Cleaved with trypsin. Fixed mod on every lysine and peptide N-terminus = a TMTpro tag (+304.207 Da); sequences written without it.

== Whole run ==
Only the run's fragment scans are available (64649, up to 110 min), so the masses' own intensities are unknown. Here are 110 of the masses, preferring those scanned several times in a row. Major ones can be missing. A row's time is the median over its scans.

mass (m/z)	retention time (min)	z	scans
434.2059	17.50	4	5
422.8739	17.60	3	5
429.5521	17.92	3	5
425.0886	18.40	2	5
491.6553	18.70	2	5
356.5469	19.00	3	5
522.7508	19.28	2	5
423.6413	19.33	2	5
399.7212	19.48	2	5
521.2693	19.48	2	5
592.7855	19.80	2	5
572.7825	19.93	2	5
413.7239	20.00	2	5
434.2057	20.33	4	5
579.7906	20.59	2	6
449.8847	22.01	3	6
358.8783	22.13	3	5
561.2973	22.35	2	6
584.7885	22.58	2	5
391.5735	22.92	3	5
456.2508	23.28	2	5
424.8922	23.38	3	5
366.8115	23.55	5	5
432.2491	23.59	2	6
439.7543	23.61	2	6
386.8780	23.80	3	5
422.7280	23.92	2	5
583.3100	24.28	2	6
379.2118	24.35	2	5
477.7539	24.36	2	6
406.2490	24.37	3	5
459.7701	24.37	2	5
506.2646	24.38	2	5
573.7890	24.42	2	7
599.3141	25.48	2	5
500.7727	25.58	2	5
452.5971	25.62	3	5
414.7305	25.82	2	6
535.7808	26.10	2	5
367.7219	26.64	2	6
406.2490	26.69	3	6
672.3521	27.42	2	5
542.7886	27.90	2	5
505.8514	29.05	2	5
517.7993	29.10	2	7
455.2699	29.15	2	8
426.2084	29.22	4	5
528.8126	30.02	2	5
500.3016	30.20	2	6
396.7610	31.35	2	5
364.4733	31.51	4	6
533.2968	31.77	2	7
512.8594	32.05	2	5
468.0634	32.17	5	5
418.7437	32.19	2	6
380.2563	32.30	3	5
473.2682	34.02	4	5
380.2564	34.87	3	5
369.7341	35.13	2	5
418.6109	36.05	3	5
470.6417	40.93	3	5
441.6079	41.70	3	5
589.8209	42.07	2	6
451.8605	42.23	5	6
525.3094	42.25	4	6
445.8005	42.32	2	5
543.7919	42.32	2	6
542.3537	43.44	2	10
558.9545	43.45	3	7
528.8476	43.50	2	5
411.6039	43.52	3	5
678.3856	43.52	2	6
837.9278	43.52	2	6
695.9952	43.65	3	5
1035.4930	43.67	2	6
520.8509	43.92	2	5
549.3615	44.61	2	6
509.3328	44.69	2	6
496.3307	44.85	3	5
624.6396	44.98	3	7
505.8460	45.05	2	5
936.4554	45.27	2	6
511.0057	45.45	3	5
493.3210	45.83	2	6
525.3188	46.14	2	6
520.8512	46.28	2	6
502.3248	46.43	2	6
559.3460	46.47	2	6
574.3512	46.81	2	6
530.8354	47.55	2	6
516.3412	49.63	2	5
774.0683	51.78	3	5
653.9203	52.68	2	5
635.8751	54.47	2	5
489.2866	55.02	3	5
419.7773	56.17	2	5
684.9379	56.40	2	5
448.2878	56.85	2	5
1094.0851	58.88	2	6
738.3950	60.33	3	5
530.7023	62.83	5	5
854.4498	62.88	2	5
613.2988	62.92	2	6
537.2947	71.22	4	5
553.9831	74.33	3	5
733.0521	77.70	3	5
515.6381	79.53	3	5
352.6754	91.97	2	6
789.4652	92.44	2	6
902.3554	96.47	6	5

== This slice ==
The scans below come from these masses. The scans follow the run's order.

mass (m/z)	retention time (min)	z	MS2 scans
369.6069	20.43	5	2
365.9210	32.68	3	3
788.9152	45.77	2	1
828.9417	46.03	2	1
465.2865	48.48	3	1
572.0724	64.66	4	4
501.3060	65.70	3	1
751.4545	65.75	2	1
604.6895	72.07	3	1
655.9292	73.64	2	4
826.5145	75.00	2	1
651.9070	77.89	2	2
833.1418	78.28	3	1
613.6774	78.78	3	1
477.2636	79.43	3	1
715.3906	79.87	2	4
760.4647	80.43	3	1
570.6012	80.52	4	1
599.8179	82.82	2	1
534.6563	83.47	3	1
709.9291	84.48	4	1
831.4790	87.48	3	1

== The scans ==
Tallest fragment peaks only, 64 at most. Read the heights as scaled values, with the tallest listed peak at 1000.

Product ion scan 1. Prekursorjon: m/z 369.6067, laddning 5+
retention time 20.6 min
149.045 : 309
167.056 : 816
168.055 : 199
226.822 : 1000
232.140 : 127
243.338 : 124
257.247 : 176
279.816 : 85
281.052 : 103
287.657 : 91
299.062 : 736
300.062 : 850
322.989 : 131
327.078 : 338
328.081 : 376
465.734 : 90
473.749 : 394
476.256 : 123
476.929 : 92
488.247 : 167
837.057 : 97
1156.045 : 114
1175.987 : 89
Annotation: nothing assigned
Best candidate: none found

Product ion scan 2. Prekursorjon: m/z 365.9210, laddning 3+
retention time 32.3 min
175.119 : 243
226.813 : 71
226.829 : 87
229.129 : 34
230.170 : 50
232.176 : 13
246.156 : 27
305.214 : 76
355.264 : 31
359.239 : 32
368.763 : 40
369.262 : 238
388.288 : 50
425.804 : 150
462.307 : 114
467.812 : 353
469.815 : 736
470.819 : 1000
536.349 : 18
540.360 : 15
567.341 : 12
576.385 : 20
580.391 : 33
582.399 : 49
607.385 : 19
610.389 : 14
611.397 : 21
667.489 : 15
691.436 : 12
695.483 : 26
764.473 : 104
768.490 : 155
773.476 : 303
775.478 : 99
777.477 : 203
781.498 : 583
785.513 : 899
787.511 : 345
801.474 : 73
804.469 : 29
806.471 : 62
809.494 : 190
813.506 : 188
Annotation: nothing assigned
Best candidate: none found

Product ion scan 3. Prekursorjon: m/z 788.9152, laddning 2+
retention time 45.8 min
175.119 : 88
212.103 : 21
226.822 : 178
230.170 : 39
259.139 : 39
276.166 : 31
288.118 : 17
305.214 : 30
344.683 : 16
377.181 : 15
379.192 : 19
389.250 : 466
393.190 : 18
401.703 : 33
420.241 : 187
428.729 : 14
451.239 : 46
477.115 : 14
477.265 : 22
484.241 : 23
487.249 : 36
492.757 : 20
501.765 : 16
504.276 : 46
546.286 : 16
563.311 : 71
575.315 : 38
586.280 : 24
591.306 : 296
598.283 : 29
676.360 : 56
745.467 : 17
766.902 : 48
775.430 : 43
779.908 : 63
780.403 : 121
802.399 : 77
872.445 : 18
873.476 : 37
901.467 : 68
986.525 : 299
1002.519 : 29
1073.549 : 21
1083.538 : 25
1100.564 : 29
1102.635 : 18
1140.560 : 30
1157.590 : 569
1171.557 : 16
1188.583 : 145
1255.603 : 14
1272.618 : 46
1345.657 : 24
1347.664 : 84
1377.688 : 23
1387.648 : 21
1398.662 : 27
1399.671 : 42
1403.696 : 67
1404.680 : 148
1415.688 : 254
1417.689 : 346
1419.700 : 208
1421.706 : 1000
Annotation:
175.12 y1
276.17 y2
389.25 y3
504.28 y4
575.32 y5
676.36 y6
775.43 y7
986.53 y9
1100.56 y10
1157.59 y11
420.24 b1
477.27 b2
591.31 b3
802.40 b5
901.47 b6
1002.52 b7
1073.55 b8
1188.58 b9
259.14 y2-NH3
487.25 y4-NH3
872.45 y8-NH3
1083.54 y10-NH3
1140.56 y11-NH3
1171.56 b9-NH3
563.31 a3
873.48 a6
779.91 precursor-H2O^2
780.40 precursor-NH3^2
212.10 internal-NP
288.12 internal-TAD
598.28 internal-PNVTAD
305.21 tag ion
Best candidate: DGNPNVTADITR (firm, 99%)

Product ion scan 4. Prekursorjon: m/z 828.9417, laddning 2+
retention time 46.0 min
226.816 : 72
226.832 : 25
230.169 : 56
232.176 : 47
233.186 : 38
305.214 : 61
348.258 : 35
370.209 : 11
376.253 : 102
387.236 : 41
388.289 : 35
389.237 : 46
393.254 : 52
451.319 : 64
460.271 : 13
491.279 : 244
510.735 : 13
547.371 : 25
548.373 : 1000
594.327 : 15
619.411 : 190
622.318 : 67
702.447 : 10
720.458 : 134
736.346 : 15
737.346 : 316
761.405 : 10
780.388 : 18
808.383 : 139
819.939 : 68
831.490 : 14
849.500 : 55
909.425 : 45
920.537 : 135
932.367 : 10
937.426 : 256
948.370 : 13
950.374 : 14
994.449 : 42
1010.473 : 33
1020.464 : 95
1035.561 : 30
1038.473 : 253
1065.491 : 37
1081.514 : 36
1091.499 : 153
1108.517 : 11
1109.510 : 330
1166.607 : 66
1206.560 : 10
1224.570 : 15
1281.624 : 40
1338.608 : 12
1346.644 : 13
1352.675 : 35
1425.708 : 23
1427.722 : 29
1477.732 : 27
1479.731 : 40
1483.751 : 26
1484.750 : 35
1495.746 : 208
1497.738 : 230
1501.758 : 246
Annotation:
451.32 y1
548.37 y2
619.41 y3
720.46 y4
849.50 y5
920.54 y6
1035.56 y7
1166.61 y8
1281.62 y9
376.25 b1
491.28 b2
622.32 b3
737.35 b4
808.38 b5
937.43 b6
1038.47 b7
1109.51 b8
1206.56 b9
702.45 y4-H2O
831.49 y5-H2O
1020.46 b7-H2O
1091.50 b8-H2O
348.26 a1
594.33 a3
780.39 a5
909.43 a6
1010.47 a7
1081.51 a8
819.94 precursor-H2O^2
305.21 tag ion
Best candidate: ADMDAETAPK (firm, 99%)

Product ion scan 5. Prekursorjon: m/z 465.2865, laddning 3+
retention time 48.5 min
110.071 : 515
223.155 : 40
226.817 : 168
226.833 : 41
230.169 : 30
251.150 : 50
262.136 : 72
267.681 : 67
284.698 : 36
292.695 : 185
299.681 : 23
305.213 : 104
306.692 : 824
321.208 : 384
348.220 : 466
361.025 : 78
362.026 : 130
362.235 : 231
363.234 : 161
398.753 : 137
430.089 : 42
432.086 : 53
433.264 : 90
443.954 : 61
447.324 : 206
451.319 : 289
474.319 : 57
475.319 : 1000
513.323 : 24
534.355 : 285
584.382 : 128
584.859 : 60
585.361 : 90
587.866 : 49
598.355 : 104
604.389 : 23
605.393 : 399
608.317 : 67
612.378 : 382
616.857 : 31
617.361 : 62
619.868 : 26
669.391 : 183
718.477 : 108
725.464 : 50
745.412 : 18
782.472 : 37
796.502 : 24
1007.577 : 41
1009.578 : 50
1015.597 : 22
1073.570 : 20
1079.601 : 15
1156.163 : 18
Annotation:
451.32 y1
598.36 y2
299.68 y2^2
669.39 y3
782.47 y4
362.24 b1
475.32 b2
612.38 b3
306.69 b3^2
725.46 b4
363.23 b4^2
796.50 b5
398.75 b5^2
534.36 y2-CH4SO
267.68 y2-CH4SO^2
605.39 y3-CH4SO
718.48 y4-CH4SO
1015.60 y6-NH3
447.32 a2
584.38 a3
443.95 precursor-CH4SO^3
223.16 internal-IH-CO
251.15 internal-IH
110.07 immonium H
305.21 tag ion
Best candidate: GIHLAM[Oxidation]K (firm, 99%)

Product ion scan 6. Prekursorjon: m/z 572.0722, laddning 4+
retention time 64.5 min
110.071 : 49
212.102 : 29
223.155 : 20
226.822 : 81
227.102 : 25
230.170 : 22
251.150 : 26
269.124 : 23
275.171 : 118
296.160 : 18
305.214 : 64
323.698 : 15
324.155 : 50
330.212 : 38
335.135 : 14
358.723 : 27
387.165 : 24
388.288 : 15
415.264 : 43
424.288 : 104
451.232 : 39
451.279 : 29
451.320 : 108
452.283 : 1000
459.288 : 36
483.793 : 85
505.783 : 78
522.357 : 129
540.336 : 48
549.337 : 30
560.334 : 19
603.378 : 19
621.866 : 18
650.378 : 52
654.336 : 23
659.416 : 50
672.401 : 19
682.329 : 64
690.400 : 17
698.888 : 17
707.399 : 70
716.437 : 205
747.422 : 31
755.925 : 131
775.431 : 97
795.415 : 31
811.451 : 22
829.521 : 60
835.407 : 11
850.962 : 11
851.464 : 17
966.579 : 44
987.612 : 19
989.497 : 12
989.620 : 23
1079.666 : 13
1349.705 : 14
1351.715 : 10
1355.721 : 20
Annotation:
451.32 y1
522.36 y2
659.42 y3
330.21 y3^2
716.44 y4
358.72 y4^2
829.52 y5
415.26 y5^2
966.58 y6
483.79 y6^2
1079.67 y7
540.34 y7^2
621.87 y8^2
650.38 y9^2
707.40 y10^2
755.93 y11^2
452.28 b1
549.34 b2
775.43 b4
698.89 y10-NH3^2
424.29 a1
212.10 internal-PN
223.16 internal-LH-CO
227.10 internal-PE
251.15 internal-LH
269.12 internal-PNG
324.16 internal-PPE
335.14 internal-NGY
682.33 internal-PNGYLH
110.07 immonium H
305.21 tag ion
Best candidate: FPPEPNGYLHLGHAK (tentative, 50%); alternatively FPPEPNGYLHIGHAK (tentative, 50%)
Leucine and isoleucine cannot be told apart here.

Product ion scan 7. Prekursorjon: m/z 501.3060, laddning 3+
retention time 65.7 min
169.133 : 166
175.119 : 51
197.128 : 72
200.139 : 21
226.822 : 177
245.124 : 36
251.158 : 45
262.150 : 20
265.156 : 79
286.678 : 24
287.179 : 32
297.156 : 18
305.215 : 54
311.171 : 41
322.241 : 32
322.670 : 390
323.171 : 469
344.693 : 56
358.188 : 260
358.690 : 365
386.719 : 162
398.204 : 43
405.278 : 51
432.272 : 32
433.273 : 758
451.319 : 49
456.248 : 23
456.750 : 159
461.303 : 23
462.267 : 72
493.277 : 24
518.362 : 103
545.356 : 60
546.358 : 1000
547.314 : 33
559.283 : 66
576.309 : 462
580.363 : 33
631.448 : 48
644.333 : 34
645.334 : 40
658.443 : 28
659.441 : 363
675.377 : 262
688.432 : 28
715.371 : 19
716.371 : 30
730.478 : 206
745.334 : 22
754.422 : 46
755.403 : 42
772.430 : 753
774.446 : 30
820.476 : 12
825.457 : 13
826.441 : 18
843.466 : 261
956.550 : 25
Annotation:
175.12 y1
262.15 y2
462.27 y4
576.31 y5
675.38 y6
772.43 y7
386.72 y7^2
843.47 y8
956.55 y9
433.27 b1
546.36 b2
659.44 b3
730.48 b4
245.12 y2-NH3
559.28 y5-NH3
754.42 y7-H2O
755.40 y7-NH3
825.46 y8-H2O
826.44 y8-NH3
405.28 a1
518.36 a2
631.45 a3
169.13 internal-PV-CO
197.13 internal-PV
311.17 internal-PVN
398.20 internal-PVNS
305.22 tag ion
Best candidate: QLLAPVNSISR (firm, 99%)

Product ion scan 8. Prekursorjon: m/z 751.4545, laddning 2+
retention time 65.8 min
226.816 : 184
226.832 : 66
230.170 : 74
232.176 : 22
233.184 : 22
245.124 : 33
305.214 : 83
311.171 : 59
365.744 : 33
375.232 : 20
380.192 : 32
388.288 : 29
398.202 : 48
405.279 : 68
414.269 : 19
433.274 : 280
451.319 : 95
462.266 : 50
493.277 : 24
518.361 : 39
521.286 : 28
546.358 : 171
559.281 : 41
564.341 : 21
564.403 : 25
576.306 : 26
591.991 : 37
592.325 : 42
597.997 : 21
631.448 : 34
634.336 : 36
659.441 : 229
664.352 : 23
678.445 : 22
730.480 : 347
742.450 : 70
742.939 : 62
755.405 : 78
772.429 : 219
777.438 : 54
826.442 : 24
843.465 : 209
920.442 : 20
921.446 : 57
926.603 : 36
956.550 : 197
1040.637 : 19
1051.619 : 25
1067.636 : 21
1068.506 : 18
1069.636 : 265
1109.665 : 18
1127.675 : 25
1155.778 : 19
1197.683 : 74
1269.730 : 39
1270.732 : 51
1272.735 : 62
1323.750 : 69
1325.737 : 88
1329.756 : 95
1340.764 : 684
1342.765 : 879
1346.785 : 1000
The same neutral mass as scan 7, in a different charge state and at about the same time. Recurring here: that scan's b2, b3, b4, y4, y5, y7, y8 and y9.
Annotation:
375.23 y3
462.27 y4
576.31 y5
772.43 y7
843.47 y8
956.55 y9
1069.64 y10
433.27 b1
546.36 b2
659.44 b3
730.48 b4
926.60 b6
1040.64 b7
1127.68 b8
245.12 y2-NH3
559.28 y5-NH3
755.41 y7-NH3
826.44 y8-NH3
1051.62 y10-H2O
1109.67 b8-H2O
405.28 a1
518.36 a2
631.45 a3
742.45 precursor-H2O^2
742.94 precursor-NH3^2
311.17 internal-PVN
398.20 internal-PVNS
305.21 tag ion
Best candidate: QLLAPVNSISR (firm, 99%)

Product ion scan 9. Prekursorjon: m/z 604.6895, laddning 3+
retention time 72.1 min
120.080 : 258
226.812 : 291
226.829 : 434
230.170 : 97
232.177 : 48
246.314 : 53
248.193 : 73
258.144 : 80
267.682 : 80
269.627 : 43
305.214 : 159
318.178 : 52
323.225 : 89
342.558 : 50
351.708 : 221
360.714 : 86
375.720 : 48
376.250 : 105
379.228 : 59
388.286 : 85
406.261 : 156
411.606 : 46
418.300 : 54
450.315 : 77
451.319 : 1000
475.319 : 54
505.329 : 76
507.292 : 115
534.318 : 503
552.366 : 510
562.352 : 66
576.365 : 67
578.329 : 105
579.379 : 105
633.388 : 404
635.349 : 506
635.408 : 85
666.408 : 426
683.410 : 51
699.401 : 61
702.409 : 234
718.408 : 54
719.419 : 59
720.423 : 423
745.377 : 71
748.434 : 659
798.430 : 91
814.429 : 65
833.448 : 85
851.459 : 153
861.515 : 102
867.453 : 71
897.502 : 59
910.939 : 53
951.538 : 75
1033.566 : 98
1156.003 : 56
Annotation:
451.32 y1
579.38 y2
666.41 y3
951.54 y6
376.25 b1
507.29 b2
578.33 b3
635.35 b4
748.43 b5
861.52 b6
1033.57 b8
562.35 y2-NH3
258.14 internal-GIS
305.21 tag ion
Best candidate: AMAGLIDGISQK (firm, 99%)
Probable co-eluting peptide: TQVSM[Oxidation]FDMTK/3 at m/z 604.66, with b2 534.32, y2 552.37, b3 633.39, y3 683.41, b4 720.42, y4 798.43, b5 867.45

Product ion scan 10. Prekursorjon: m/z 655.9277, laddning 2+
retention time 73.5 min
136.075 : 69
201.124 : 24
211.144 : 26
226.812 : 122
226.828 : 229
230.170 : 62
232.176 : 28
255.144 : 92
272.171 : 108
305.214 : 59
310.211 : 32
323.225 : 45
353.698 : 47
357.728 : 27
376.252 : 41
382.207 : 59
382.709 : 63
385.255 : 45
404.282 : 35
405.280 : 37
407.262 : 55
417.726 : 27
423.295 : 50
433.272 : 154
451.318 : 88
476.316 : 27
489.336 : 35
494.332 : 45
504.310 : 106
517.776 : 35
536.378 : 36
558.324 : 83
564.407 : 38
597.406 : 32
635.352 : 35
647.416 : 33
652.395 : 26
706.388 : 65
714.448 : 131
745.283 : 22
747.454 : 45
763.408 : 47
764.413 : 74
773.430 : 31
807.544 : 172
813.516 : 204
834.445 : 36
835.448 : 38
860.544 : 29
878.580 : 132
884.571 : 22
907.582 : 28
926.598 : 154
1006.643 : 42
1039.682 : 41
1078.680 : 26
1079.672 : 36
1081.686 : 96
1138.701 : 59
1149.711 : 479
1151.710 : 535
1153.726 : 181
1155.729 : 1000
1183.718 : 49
Annotation:
272.17 y2
385.26 y3
597.41 y5
807.54 y7
878.58 y8
433.27 b1
504.31 b2
714.45 b4
813.52 b5
926.60 b6
1039.68 b7
255.14 y2-NH3
405.28 a1
476.32 a2
647.42 precursor-NH3^2
310.21 internal-PLV
423.30 internal-PLVL
536.38 internal-PLVLI
305.21 tag ion
Best candidate: QAPLVLIPR (firm, 99%)

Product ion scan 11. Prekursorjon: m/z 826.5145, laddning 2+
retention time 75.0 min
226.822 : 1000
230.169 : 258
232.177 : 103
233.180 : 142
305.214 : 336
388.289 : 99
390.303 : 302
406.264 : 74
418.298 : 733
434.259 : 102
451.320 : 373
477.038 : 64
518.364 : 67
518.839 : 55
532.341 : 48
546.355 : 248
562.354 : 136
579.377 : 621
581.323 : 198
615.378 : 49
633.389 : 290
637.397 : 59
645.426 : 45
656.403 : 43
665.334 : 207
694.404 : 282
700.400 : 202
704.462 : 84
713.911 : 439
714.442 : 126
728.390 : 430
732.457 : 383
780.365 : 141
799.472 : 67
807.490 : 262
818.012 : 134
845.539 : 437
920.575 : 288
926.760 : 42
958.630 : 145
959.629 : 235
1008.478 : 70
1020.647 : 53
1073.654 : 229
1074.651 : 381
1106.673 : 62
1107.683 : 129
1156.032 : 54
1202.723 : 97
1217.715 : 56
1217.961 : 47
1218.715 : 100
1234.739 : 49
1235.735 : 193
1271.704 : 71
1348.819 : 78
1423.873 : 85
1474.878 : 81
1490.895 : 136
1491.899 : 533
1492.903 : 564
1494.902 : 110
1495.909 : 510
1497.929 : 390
Annotation:
451.32 y1
579.38 y2
694.40 y3
807.49 y4
920.58 y5
1106.67 y7
1234.74 y8
418.30 b1
546.36 b2
633.39 b3
732.46 b4
845.54 b5
958.63 b6
1073.65 b7
562.35 y2-NH3
1217.72 y8-NH3
615.38 b3-H2O
714.44 b4-H2O
390.30 a1
518.36 a2
704.46 a4
305.21 tag ion
Best candidate: IQSVLLDQK (firm, 99%)
Probable co-eluting peptide: INLLDDNQFTR/2 at m/z 826.95, with b2 532.34, b3 645.43, y5 665.33, y6 780.37, y8 1008.48

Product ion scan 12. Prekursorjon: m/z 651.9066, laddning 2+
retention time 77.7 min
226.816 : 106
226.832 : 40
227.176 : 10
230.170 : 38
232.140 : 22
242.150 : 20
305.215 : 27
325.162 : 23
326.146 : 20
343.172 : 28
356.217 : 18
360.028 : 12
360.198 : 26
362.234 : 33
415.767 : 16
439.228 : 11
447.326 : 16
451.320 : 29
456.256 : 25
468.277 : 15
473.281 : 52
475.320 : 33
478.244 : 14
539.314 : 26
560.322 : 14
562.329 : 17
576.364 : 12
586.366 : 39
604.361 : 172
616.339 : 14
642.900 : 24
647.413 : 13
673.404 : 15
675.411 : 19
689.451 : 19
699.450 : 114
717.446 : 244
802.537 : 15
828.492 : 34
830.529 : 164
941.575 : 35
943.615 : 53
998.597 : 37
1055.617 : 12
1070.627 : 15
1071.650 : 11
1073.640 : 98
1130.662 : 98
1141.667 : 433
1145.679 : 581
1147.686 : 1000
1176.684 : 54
Annotation:
232.14 y2
360.20 y3
473.28 y4
586.37 y5
699.45 y6
828.49 y7
941.58 y8
362.23 b1
475.32 b2
604.36 b3
717.45 b4
830.53 b5
943.62 b6
343.17 y3-NH3
456.26 y4-NH3
447.33 a2
576.36 a3
689.45 a4
802.54 a5
642.90 precursor-H2O^2
356.22 internal-LEI
305.22 tag ion
Best candidate: GLEIILQGR (firm, 99%)

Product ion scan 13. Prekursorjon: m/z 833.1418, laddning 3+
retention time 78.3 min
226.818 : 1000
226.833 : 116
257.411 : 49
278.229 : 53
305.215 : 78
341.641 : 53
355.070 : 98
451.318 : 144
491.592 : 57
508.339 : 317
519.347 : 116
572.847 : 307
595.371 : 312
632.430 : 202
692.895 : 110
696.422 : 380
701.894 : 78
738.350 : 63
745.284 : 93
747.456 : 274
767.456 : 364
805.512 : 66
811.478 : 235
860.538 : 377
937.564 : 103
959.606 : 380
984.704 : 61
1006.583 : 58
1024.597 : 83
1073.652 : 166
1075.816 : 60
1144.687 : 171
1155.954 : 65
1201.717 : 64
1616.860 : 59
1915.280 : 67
Annotation:
451.32 y1
508.34 y2
595.37 y3
696.42 y4
767.46 y5
937.56 y7
1024.60 y8
519.35 b2
632.43 b3
747.46 b4
860.54 b5
959.61 b6
1073.65 b7
1144.69 b8
1201.72 b9
1006.58 y8-H2O
305.22 tag ion
Best candidate: TILN[Deamidated]LVNAGNSASGLATSGK (firm, 99%)

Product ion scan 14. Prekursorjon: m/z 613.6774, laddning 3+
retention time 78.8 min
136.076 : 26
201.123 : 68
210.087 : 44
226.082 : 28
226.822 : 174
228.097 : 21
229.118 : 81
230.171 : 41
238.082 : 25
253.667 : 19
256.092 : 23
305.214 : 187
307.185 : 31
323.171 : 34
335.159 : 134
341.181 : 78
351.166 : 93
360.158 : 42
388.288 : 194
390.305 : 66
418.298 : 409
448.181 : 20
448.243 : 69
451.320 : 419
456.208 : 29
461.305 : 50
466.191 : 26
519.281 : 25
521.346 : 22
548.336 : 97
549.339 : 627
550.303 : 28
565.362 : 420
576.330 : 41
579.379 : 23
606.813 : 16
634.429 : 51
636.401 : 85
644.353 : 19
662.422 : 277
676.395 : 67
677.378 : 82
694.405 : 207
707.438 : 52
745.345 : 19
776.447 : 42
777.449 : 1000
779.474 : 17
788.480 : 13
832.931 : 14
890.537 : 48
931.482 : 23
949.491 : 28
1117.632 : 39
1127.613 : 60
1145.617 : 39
Annotation: nothing assigned
Best candidate: unassigned

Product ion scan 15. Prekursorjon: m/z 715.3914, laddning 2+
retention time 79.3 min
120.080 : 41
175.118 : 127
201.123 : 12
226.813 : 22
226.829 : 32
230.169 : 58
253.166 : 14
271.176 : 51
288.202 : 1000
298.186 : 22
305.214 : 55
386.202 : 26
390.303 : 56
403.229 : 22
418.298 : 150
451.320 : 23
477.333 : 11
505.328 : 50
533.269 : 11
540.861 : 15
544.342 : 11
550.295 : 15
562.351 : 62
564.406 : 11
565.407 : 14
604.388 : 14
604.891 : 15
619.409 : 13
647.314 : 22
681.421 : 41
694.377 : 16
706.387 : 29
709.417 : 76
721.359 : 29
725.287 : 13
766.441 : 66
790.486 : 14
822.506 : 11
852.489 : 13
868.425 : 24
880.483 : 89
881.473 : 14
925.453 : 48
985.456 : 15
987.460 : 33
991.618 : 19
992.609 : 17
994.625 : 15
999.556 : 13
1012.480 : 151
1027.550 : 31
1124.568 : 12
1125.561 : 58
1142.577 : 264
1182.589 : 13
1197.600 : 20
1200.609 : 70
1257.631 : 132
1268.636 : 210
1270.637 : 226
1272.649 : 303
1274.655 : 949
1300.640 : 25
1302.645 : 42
Annotation:
175.12 y1
288.20 y2
403.23 y3
550.30 y4
721.36 y6
868.43 y7
925.45 y8
1012.48 y9
418.30 b1
505.33 b2
562.35 b3
709.42 b4
766.44 b5
880.48 b6
1027.55 b7
1142.58 b8
271.18 y2-NH3
386.20 y3-NH3
533.27 y4-NH3
647.31 y5-NH3
544.34 b3-H2O
1124.57 b8-H2O
390.30 a1
477.33 a2
681.42 a4
852.49 a6
999.56 a7
706.39 precursor-H2O^2
120.08 immonium F
305.21 tag ion
Best candidate: LSGFGNFDLR (firm, 99%)

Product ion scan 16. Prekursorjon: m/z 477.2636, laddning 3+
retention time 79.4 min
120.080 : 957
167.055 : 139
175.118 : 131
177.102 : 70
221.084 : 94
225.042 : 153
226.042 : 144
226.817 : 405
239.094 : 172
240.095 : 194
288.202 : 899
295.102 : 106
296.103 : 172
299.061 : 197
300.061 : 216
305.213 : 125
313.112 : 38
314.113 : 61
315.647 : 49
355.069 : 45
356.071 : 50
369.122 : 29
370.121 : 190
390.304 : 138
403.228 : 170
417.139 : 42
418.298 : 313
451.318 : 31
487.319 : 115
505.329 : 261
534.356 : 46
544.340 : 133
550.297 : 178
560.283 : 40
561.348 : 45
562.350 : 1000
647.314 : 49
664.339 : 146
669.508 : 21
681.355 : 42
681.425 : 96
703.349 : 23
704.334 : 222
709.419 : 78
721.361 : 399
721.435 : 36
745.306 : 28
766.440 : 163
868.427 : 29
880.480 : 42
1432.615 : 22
The same neutral mass as scan 15, in a different charge state and at about the same time. The peaks in common include scan 15's b5, b6, y1, y2, y3, y4, y6 and y7.
Annotation:
175.12 y1
288.20 y2
403.23 y3
550.30 y4
664.34 y5
721.36 y6
868.43 y7
418.30 b1
505.33 b2
562.35 b3
709.42 b4
766.44 b5
880.48 b6
647.31 y5-NH3
703.35 y6-H2O
704.33 y6-NH3
487.32 b2-H2O
544.34 b3-H2O
390.30 a1
534.36 a3
681.43 a4
120.08 immonium F
305.21 tag ion
Best candidate: LSGFGNFDLR (firm, 99%)

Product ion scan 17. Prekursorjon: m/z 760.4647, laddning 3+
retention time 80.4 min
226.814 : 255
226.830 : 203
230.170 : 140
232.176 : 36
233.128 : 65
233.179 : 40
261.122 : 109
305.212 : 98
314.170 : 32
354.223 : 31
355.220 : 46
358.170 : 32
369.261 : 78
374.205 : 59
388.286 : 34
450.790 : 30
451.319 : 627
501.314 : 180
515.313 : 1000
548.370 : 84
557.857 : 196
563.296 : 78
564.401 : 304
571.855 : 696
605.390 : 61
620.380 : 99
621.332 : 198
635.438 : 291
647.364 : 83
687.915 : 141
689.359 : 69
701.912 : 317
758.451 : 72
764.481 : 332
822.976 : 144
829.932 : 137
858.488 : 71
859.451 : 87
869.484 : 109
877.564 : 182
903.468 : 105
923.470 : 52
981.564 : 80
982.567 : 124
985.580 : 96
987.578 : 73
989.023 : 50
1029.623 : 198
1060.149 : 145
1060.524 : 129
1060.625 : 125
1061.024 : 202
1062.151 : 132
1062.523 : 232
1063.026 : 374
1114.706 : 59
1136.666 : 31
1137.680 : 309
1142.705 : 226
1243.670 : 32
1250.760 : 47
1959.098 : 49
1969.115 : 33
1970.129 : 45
Annotation:
451.32 y1
564.40 y2
635.44 y3
764.48 y4
877.56 y5
1137.68 y7
1250.76 y8
369.26 b1^2
450.79 b2^2
1029.62 b3
515.31 b3^2
1142.71 b4
571.86 b4^2
620.38 b5^2
701.91 b6^2
758.45 b7^2
822.98 b8^2
858.49 b9^2
1114.71 a4
233.13 internal-PY-CO
261.12 internal-PY
314.17 internal-IEA
374.21 internal-IPY
305.21 tag ion
Best candidate: KYEIPYIEAIK (firm, 99%)

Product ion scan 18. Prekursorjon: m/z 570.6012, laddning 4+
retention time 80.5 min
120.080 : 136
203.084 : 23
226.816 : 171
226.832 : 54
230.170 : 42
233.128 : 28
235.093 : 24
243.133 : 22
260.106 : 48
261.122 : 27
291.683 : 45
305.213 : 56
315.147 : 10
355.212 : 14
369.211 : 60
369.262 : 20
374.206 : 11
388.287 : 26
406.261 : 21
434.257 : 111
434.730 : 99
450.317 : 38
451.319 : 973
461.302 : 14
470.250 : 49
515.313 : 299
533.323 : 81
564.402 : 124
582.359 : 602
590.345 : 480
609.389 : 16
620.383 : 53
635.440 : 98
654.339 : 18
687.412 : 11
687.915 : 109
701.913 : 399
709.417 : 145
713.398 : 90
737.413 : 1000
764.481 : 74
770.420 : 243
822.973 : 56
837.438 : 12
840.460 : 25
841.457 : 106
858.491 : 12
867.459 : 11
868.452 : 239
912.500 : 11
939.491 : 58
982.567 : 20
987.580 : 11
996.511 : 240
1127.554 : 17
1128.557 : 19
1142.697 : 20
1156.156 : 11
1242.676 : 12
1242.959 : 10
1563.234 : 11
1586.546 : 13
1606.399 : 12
The same neutral mass as scan 17, at another charge and at about the same time. Recurring here: that scan's b5^2, b6^2, b8^2, b9^2, y1, y2, y3 and y4.
Annotation:
451.32 y1
564.40 y2
635.44 y3
764.48 y4
369.26 b1^2
515.31 b3^2
1142.70 b4
620.38 b5^2
701.91 b6^2
822.97 b8^2
858.49 b9^2
374.21 internal-IPY
305.21 tag ion
Best candidate: KYEIPYIEAIK (firm, 99%)
Probable co-eluting peptide: EVGFMAGMMK/3 at m/z 570.31, with b2 533.32, y2 582.36, b3 590.35, y3 713.40, b4 737.41, y4 770.42, y5 841.46, b5 868.45, b6 939.49, b7 996.51, b8 1127.55

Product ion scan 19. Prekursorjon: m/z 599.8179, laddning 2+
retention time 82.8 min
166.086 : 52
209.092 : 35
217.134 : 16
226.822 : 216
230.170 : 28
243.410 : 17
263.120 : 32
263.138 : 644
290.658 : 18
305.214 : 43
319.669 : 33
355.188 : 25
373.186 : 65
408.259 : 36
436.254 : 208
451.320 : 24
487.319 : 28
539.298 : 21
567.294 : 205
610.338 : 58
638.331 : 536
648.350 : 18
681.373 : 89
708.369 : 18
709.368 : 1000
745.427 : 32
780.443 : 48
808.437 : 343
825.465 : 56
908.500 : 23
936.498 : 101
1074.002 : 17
Annotation:
166.09 y1
263.14 y2
436.25 b1
567.29 b2
638.33 b3
709.37 b4
808.44 b5
936.50 b6
373.19 y3-H2O
408.26 a1
539.30 a2
610.34 a3
681.37 a4
780.44 a5
908.50 a6
305.21 tag ion
Best candidate: MMAAVQPF (firm, 99%)

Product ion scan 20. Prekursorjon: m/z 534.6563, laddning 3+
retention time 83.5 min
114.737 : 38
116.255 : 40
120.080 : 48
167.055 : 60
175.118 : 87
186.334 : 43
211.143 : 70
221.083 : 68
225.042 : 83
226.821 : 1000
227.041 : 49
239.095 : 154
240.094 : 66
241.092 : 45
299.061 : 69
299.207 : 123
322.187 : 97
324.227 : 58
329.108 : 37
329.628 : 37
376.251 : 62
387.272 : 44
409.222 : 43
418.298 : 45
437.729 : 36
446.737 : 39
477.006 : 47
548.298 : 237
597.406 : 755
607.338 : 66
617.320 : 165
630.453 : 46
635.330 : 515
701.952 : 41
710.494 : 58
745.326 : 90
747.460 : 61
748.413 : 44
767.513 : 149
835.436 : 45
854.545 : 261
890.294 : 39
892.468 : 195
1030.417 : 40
Annotation:
175.12 y1
387.27 y3
597.41 y5
299.21 y5^2
710.49 y6
767.51 y7
854.55 y8
376.25 b1
548.30 b3
635.33 b4
748.41 b5
892.47 b7
617.32 b4-H2O
607.34 a4
211.14 internal-LP
324.23 internal-LPL
Best candidate: AGDSLSGLPLLVR (firm, 99%)

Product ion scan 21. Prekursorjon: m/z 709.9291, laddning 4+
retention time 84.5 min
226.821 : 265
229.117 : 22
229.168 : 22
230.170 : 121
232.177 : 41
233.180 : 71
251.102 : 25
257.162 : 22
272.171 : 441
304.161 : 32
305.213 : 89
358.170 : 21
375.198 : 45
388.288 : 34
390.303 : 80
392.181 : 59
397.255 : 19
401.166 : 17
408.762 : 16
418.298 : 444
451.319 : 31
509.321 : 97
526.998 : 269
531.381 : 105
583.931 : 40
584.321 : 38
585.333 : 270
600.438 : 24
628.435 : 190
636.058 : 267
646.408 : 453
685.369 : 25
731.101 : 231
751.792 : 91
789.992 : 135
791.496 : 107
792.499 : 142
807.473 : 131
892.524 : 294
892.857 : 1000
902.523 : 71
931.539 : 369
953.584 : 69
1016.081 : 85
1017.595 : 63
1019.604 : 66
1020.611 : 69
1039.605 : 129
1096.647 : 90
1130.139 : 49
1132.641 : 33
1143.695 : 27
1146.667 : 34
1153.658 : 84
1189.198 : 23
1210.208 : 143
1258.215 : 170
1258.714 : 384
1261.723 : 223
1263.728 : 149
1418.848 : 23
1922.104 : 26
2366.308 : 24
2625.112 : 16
Annotation:
304.16 y2
375.20 y3
585.33 y5
509.32 y6^2
1146.67 y7
789.99 y8^2
527.00 y8^3
953.58 y11^2
636.06 y11^3
1039.61 y13^2
731.10 y14^3
1153.66 y15^2
1210.21 y16^2
418.30 b1
531.38 b2
646.41 b3
931.54 b6
1143.70 b8
1258.71 b9
358.17 y3-NH3
390.30 a1
1418.85 precursor^2
229.12 internal-LD
401.17 internal-DLGD
305.21 tag ion
Best candidate: ILDLGDLVDKEKPLAER (tentative, 50%); alternatively ILDIGDLVDKEKPLAER (tentative, 50%)
Leucine and isoleucine cannot be told apart here.

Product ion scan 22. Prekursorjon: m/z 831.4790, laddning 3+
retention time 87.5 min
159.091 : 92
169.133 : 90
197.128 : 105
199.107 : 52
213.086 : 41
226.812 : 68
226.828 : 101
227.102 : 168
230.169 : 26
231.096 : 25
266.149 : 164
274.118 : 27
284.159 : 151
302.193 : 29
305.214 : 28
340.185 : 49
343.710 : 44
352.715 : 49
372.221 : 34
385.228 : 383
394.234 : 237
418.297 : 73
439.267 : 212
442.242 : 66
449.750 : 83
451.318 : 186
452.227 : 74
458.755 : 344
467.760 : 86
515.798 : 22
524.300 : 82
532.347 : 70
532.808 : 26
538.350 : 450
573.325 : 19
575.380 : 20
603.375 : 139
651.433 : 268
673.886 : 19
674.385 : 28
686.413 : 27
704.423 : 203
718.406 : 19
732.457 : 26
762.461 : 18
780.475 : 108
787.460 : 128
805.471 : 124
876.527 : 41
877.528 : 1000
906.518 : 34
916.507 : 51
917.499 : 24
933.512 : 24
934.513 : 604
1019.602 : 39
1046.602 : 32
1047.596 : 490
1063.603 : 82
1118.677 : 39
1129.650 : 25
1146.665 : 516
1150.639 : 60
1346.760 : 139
Annotation:
451.32 y1
538.35 y2
651.43 y3
780.48 y4
877.53 y5
439.27 y5^2
1063.60 y6
1150.64 y7
1346.76 y9
673.89 y9^2
418.30 b1
603.38 b3
704.42 b4
805.47 b5
934.51 b6
1047.60 b7
1146.67 b8
762.46 y4-H2O
686.41 b4-H2O
787.46 b5-H2O
916.51 b6-H2O
575.38 a3
906.52 a6
1019.60 a7
169.13 internal-VP-CO
197.13 internal-VP
199.11 internal-PE-CO
213.09 internal-TE-H2O
227.10 internal-PE
231.10 internal-TE
266.15 internal-PVS-H2O
274.12 internal-SW
284.16 internal-PVS
340.19 internal-PEI
159.09 immonium W
305.21 tag ion
674.39 y9^2 iso1
Best candidate: LNATTELVPVSWPEISK (firm, 99%)

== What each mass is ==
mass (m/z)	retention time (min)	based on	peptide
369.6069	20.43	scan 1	unknown
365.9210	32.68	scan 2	unknown
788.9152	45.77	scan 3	DGNPNVTADITR
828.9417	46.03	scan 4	ADMDAETAPK
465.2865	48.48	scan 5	GIHLAM[Oxidation]K
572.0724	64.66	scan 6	FPPEPNGYLHLGHAK (I or L uncertain)
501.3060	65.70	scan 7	QLLAPVNSISR
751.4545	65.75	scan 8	QLLAPVNSISR
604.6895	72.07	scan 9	AMAGLIDGISQK
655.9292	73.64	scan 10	QAPLVLIPR
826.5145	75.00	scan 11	IQSVLLDQK
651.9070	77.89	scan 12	GLEIILQGR
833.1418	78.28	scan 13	TILN[Deamidated]LVNAGNSASGLATSGK
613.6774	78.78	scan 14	unknown
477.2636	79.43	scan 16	LSGFGNFDLR
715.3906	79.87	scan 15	LSGFGNFDLR
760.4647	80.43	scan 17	KYEIPYIEAIK
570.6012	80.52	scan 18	KYEIPYIEAIK
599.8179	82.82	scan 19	MMAAVQPF
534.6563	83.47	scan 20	AGDSLSGLPLLVR
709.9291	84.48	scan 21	ILDLGDLVDKEKPLAER (I or L uncertain)
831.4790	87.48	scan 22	LNATTELVPVSWPEISK